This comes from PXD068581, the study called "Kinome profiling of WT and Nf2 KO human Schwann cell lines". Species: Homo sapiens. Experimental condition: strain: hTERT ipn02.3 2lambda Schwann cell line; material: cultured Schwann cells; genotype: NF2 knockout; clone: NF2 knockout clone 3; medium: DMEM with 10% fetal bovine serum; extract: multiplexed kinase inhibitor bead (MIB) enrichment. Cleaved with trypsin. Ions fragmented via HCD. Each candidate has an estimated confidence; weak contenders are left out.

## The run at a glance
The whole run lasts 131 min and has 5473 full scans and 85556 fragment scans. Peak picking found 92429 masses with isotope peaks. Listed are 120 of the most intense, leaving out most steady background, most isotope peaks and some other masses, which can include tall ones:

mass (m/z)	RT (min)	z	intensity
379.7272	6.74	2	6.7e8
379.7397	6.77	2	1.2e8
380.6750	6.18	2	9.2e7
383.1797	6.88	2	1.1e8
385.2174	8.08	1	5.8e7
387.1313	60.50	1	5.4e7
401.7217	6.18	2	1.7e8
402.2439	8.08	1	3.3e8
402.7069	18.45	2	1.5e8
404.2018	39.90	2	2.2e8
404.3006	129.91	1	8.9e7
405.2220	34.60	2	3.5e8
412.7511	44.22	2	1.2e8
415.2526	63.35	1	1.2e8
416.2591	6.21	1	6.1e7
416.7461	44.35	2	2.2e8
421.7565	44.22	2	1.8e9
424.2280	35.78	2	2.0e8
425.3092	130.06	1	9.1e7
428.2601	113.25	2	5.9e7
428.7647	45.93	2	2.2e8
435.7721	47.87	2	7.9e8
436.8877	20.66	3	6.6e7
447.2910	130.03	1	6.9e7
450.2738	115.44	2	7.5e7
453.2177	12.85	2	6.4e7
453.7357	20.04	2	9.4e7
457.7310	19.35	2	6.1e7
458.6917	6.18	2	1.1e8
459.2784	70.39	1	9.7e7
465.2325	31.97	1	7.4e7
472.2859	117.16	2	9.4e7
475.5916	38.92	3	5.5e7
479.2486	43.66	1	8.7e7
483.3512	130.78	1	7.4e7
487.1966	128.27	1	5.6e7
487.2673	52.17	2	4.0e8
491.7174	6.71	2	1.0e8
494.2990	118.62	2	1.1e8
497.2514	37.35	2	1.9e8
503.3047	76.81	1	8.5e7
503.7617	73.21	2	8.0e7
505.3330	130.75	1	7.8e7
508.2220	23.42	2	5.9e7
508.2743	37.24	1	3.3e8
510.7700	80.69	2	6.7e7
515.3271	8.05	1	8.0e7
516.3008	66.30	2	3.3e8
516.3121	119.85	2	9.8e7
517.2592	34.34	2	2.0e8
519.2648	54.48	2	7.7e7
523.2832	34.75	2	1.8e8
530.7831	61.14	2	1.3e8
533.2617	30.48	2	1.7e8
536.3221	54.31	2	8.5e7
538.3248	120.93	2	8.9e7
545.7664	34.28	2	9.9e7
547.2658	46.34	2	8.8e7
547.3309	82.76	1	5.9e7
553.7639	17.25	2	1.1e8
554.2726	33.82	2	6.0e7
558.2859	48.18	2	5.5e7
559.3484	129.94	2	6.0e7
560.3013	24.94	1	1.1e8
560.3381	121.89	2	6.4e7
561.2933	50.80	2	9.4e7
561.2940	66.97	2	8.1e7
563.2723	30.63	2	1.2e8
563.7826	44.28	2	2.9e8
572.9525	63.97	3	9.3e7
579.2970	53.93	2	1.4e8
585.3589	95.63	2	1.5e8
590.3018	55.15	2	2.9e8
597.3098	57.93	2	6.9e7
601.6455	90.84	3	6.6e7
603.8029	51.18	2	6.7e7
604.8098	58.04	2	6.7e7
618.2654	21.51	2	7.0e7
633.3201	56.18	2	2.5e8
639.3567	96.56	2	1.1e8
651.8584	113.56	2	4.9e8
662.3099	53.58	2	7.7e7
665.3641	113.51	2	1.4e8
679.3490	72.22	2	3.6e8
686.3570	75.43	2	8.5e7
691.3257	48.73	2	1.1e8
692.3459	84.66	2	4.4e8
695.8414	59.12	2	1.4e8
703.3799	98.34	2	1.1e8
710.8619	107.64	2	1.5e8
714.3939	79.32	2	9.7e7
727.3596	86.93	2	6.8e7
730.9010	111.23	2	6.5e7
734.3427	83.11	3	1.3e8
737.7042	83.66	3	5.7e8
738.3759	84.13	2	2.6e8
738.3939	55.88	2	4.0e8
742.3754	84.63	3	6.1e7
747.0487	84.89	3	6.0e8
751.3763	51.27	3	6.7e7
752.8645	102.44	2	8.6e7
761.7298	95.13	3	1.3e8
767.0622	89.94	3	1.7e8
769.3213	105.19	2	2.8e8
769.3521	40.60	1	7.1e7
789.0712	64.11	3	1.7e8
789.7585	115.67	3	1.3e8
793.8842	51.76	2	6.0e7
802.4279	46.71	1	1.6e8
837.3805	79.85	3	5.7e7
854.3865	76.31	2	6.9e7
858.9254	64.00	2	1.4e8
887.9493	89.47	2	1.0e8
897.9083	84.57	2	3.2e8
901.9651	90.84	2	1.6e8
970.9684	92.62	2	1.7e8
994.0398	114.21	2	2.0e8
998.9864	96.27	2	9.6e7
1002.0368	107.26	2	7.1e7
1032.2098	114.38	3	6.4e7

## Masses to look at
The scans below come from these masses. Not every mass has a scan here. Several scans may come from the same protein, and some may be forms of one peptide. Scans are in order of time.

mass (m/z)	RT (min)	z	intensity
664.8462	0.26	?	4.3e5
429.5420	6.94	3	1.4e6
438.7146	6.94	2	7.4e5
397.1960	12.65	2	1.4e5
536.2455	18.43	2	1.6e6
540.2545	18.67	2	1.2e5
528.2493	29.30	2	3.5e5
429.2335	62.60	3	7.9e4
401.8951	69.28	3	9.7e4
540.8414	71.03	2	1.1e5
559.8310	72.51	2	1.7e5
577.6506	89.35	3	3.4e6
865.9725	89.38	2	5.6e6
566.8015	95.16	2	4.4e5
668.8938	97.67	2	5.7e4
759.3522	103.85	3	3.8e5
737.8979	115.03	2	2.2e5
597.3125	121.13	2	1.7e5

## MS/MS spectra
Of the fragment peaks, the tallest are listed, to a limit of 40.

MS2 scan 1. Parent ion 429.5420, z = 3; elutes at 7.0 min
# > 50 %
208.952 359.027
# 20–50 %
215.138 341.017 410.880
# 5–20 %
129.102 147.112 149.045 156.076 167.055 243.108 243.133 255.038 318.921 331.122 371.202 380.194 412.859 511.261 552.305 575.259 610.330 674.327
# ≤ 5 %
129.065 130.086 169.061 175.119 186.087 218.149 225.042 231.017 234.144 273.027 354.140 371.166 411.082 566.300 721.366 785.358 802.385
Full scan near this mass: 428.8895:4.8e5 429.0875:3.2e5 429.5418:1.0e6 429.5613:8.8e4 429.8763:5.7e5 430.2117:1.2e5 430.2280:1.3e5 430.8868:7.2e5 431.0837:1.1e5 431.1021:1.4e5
Match: LEGGQQVGM(+15.99)HSK (prob. 99%)
Interpreted peaks: 129.102 -> y1-H2O, 130.086 -> y1-NH3, 147.112 -> y1, 215.138 -> a2, 234.144 -> y2, 243.133 -> b2, 371.202 -> y3, 511.261 -> y5-CH4SO, 575.259 -> y5, 610.330 -> y6-CH4SO, 674.327 -> y6, 785.358 -> y7-NH3, 802.385 -> y7

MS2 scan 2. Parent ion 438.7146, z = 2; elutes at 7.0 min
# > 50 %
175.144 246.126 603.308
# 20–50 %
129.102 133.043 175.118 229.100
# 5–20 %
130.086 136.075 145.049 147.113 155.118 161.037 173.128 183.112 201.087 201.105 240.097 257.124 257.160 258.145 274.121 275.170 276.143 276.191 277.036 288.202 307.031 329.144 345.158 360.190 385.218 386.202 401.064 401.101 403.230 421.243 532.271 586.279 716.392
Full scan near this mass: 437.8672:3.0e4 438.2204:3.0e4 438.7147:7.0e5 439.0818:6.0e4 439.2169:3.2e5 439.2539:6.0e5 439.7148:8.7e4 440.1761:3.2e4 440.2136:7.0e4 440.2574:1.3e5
Match: C(+57.02)LAEQQK (prob. 99%)
Interpreted peaks: 129.102 -> y1-H2O, 130.086 -> y1-NH3, 133.043 -> a1, 147.113 -> y1, 201.087 -> int. AE, 246.126 -> a2, 257.124 -> int. QQ, 257.160 -> y2-H2O, 258.145 -> y2-NH3, 274.121 -> b2, 275.170 -> y2, 329.144 -> int. AEQ, 345.158 -> b3, 385.218 -> y3-H2O, 386.202 -> y3-NH3, 403.230 -> y3, 532.271 -> y4, 586.279 -> y5-NH3, 603.308 -> y5, 716.392 -> y6

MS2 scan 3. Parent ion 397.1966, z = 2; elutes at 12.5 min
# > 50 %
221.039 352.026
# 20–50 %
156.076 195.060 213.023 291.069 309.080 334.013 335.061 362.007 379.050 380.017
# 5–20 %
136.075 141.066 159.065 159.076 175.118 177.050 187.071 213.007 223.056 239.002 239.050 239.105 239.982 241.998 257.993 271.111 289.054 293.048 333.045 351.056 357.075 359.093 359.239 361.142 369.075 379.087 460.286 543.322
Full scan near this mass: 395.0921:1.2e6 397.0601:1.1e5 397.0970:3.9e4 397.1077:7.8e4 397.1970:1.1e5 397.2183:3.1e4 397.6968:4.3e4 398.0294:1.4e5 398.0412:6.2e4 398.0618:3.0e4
Match: GEM(+15.99)TALR (prob. 90%)
Interpreted peaks: 159.076 -> a2, 175.118 -> y1, 187.071 -> b2, 359.239 -> y3, 460.286 -> y4, 543.322 -> y5-CH4SO

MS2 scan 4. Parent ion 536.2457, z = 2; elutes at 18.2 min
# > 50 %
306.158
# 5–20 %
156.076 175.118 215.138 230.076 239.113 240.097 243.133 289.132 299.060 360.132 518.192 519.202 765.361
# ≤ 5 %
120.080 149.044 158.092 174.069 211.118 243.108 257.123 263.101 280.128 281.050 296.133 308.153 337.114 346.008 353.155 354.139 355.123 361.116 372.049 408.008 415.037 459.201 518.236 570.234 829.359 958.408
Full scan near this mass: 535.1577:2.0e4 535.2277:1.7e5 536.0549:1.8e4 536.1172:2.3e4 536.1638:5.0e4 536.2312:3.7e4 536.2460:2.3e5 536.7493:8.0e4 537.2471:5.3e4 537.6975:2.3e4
Compared with scan 1, this peptide measures about 215.13 Da lighter. Recurring here: that scan's b2. Shifted by that mass: scan 1's y3 to 156.076 (y1 here), y5 to 360.132 (y3 here), y6 to 459.201 (y4 here).
Match: LEGGQQVGM(+15.99)H (prob. 85%)
Interpreted peaks: 156.076 -> y1, 215.138 -> a2, 239.113 -> y2-CH4SO, 243.133 -> b2, 296.133 -> y3-CH4SO, 360.132 -> y3, 459.201 -> y4, 570.234 -> y5-NH3, 765.361 -> y8-CH4SO, 829.359 -> y8, 958.408 -> y9

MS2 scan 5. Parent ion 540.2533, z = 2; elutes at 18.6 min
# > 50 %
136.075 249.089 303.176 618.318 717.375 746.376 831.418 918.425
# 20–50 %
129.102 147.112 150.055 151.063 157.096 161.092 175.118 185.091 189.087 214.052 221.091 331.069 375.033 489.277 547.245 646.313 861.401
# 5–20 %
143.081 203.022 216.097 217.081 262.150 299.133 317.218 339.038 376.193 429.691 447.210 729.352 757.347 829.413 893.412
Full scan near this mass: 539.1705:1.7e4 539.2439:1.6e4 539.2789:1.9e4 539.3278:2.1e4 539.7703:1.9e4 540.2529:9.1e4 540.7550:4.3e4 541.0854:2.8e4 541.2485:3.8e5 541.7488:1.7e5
Match: TM(+15.99)NPSSEGLK (prob. 75%)
Interpreted peaks: 129.102 -> y1-H2O, 147.112 -> y1, 185.091 -> b2-CH4SO, 249.089 -> b2, 299.133 -> b3-CH4SO, 317.218 -> y3, 717.375 -> y7, 831.418 -> y8

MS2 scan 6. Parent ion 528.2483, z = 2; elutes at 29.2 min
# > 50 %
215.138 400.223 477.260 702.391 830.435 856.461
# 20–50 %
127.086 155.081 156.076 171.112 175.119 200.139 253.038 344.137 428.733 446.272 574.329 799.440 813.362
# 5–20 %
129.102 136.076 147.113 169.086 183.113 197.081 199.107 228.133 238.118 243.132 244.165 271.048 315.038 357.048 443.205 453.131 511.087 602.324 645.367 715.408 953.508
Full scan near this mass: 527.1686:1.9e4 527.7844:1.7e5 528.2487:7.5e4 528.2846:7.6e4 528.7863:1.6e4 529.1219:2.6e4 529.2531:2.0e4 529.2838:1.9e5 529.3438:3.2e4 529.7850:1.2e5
Compared with scan 4, the neutral mass is about 15.99 Da lighter. Shared peaks include that scan's b2 and y1. Moved by the same mass: scan 4's y3 to 344.137, y4 to 443.205, y8 to 813.362.
Match: LEGGQQVGMH (prob. 75%)
Interpreted peaks: 156.076 -> y1, 215.138 -> a2, 243.132 -> b2, 344.137 -> y3, 443.205 -> y4, 813.362 -> y8

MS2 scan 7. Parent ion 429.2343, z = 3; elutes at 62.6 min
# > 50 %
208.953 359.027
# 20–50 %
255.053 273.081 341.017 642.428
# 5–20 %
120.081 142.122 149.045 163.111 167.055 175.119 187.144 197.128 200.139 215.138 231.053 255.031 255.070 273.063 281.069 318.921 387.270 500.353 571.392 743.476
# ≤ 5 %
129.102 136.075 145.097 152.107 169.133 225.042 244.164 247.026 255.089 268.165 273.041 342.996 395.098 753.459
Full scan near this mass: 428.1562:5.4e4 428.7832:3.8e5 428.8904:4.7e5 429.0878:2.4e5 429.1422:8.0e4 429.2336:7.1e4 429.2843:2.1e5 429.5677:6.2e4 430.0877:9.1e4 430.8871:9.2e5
Match: unknown

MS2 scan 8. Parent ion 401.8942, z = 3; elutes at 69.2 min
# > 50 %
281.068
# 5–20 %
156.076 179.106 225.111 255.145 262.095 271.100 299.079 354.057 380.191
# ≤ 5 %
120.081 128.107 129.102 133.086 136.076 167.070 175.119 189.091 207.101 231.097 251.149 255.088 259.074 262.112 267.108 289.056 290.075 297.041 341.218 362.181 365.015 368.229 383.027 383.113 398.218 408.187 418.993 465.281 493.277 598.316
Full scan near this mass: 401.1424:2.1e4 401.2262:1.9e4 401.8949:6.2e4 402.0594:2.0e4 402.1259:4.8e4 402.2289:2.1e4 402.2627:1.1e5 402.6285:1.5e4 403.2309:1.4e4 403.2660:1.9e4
Match: LEHLITELVH (prob. 99%)
Interpreted peaks: 156.076 -> y1, 255.145 -> y2, 362.181 -> b3-H2O, 368.229 -> y3, 380.191 -> b3, 465.281 -> a4, 493.277 -> b4, 598.316 -> y5

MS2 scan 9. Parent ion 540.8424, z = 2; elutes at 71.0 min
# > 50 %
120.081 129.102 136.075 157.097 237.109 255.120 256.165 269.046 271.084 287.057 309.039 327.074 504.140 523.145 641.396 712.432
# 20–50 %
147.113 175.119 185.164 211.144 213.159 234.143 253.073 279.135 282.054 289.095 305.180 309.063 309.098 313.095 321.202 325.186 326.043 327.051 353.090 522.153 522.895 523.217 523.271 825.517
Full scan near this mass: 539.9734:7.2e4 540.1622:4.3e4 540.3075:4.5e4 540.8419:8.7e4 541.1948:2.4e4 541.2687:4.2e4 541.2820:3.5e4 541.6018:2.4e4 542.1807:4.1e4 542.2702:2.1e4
Match: GVVLAPVQLGK (prob. 99%)
Interpreted peaks: 129.102 -> a2, 147.113 -> y1, 157.097 -> b2, 256.165 -> b3, 321.202 -> y6 2+, 325.186 -> int. PVQ, 641.396 -> y6, 712.432 -> y7, 825.517 -> y8

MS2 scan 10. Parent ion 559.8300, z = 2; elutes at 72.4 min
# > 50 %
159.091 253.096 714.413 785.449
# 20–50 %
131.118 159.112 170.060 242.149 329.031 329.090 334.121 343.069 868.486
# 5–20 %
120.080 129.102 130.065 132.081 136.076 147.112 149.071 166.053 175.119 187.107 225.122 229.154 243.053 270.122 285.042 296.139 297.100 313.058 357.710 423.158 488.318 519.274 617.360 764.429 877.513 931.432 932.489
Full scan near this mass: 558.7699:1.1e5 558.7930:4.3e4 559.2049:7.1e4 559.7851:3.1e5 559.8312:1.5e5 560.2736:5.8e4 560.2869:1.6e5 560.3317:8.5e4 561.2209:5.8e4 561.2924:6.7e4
Match: LQIFTQLQK (prob. 85%)
Interpreted peaks: 120.080 -> imm F, 129.102 -> y1-H2O, 147.112 -> y1, 225.122 -> b2-NH3, 242.149 -> b2, 617.360 -> y5, 764.429 -> y6, 877.513 -> y7

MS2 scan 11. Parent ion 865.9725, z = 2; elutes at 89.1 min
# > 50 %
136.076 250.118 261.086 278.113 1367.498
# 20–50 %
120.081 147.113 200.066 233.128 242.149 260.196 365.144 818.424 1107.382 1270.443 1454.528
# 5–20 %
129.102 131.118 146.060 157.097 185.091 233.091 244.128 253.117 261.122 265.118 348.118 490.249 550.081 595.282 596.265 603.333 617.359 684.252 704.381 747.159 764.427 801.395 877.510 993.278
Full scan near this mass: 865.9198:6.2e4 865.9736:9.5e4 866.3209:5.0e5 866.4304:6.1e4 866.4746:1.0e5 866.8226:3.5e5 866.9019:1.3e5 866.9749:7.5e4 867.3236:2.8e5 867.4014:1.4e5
Compared with scan 10, the neutral mass is about 612.28 Da heavier. The peaks in common include that scan's b2, y1, y5, y6 and y7.
Match: LQQENLQIFTQLQK (prob. 90%)
Interpreted peaks: 120.081 -> imm F, 129.102 -> y1-H2O, 147.113 -> y1, 242.149 -> b2, 595.282 -> b5-H2O, 596.265 -> b5-NH3, 617.359 -> y5, 764.427 -> y6, 877.510 -> y7

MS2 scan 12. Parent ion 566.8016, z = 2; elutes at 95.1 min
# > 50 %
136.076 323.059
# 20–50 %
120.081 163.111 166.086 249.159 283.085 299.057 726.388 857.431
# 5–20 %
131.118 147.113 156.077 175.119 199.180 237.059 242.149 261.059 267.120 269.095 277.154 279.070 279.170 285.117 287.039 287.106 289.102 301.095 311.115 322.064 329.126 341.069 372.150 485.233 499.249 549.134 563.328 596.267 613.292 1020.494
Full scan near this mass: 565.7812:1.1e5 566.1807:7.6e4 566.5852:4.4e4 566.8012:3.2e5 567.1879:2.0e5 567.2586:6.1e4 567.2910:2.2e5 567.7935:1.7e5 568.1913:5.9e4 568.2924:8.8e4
Relative to scan 11, this peptide measures about 598.34 Da lighter. Shared peaks include scan 11's b2. Moved by the same mass: scan 11's y6 to 166.086 (y1 here), y7 to 279.170 (y2 here).
Match: LQQENLQIF (prob. 99%)
Interpreted peaks: 120.081 -> imm F, 166.086 -> y1, 242.149 -> b2, 279.170 -> y2, 372.150 -> int. QEN, 485.233 -> int. QENL, 499.249 -> b4, 596.267 -> b5-NH3, 613.292 -> b5

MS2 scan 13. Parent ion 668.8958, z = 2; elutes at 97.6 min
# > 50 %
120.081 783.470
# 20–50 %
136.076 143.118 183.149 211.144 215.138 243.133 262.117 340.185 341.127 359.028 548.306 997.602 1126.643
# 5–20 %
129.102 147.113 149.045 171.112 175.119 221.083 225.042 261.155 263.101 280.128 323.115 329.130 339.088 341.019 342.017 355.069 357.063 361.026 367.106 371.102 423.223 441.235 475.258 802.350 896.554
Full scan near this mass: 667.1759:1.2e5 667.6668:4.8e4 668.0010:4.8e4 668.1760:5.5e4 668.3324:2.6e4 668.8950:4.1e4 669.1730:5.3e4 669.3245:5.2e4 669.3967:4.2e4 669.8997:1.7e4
Match: PLETLPVEGLIR (prob. 85%)
Interpreted peaks: 175.119 -> y1, 183.149 -> a2, 211.144 -> b2, 340.185 -> b3, 423.223 -> b4-H2O, 441.235 -> b4, 783.470 -> y7, 896.554 -> y8, 997.602 -> y9, 1126.643 -> y10

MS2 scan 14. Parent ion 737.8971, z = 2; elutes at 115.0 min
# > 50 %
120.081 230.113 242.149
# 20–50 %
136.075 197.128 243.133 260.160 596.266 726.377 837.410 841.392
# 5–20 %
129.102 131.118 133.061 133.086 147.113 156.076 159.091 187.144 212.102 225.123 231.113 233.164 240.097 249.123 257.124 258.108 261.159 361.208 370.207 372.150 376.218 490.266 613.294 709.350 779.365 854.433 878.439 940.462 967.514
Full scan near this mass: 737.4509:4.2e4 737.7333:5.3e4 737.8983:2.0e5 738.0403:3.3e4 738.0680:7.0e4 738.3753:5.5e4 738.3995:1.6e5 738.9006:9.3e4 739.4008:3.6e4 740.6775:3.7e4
Match: LQQENLQIFTQL (prob. 99%)
Interpreted peaks: 120.081 -> imm F, 212.102 -> int. TQ-H2O, 225.123 -> b2-NH3, 230.113 -> int. TQ, 231.113 -> int. FT-H2O, 233.164 -> int. IF-CO, 240.097 -> int. QE-H2O, 242.149 -> b2, 243.133 -> y2-NH3, 249.123 -> int. FT, 257.124 -> int. QQ, 258.108 -> int. QE, 260.160 -> y2, 261.159 -> int. IF, 361.208 -> y3, 370.207 -> b3, 372.150 -> int. QEN, 490.266 -> y4-H2O, 596.266 -> b5-NH3, 613.294 -> b5, 709.350 -> b6-NH3, 726.377 -> b6, 837.410 -> b7-NH3, 854.433 -> b7, 967.514 -> b8

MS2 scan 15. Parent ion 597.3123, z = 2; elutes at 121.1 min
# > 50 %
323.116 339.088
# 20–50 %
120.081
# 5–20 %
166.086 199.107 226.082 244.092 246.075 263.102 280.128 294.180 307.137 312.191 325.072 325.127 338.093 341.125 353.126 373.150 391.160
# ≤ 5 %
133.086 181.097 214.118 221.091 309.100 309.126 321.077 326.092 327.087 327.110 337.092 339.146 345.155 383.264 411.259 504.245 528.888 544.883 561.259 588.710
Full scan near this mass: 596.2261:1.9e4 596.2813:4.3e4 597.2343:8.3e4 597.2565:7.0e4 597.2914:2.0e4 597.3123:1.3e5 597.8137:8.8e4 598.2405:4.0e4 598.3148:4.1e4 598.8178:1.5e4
Match: ENFIPTIVNF (prob. 99%)
Interpreted peaks: 120.081 -> imm F, 166.086 -> y1, 226.082 -> b2-H2O, 244.092 -> b2, 263.102 -> y2-NH3, 280.128 -> y2, 294.180 -> int. IPT-H2O, 312.191 -> int. IPT, 373.150 -> b3-H2O, 391.160 -> b3, 411.259 -> int. PTIV, 504.245 -> b4

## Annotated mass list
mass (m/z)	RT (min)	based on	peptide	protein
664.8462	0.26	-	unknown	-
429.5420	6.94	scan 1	LEGGQQVGM(+15.99)HSK	NEK9
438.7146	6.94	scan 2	C(+57.02)LAEQQK	NEK9
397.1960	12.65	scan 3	GEM(+15.99)TALR	DYNC1H1
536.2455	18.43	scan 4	LEGGQQVGM(+15.99)H	NEK9
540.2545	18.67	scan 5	TM(+15.99)NPSSEGLK (uncertain)	DYNC1H1, if the peptide is right
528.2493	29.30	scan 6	LEGGQQVGMH (uncertain)	NEK9, if the peptide is right
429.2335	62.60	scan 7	unknown	-
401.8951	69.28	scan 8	LEHLITELVH	DYNC1H1
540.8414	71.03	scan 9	GVVLAPVQLGK	DYNC1H1
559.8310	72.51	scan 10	LQIFTQLQK	NEK9
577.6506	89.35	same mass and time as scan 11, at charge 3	LQQENLQIFTQLQK	NEK9
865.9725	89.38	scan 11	LQQENLQIFTQLQK	NEK9
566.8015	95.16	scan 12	LQQENLQIF	NEK9
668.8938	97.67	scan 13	PLETLPVEGLIR	DYNC1H1
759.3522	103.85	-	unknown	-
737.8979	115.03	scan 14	LQQENLQIFTQL	NEK9
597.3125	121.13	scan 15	ENFIPTIVNF	DYNC1H1

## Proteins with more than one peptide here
- Scans 1, 2, 4, 10, 11, 12 and 14: 7 peptides of Serine/threonine-protein kinase Nek9 (NEK9, Q8TD19). These scans cover residues 909-929 and 934-945 of its 979 residues. Scan 6 may belong here too.
- Scans 3, 8, 9, 13 and 15: 5 peptides of Cytoplasmic dynein 1 heavy chain 1 (DYNC1H1, Q14204). These scans cover residues 1808-1817, 2173-2179, 2647-2657, 2812-2823 and 3345-3354 of its 4646 residues. Scan 5 may belong here too.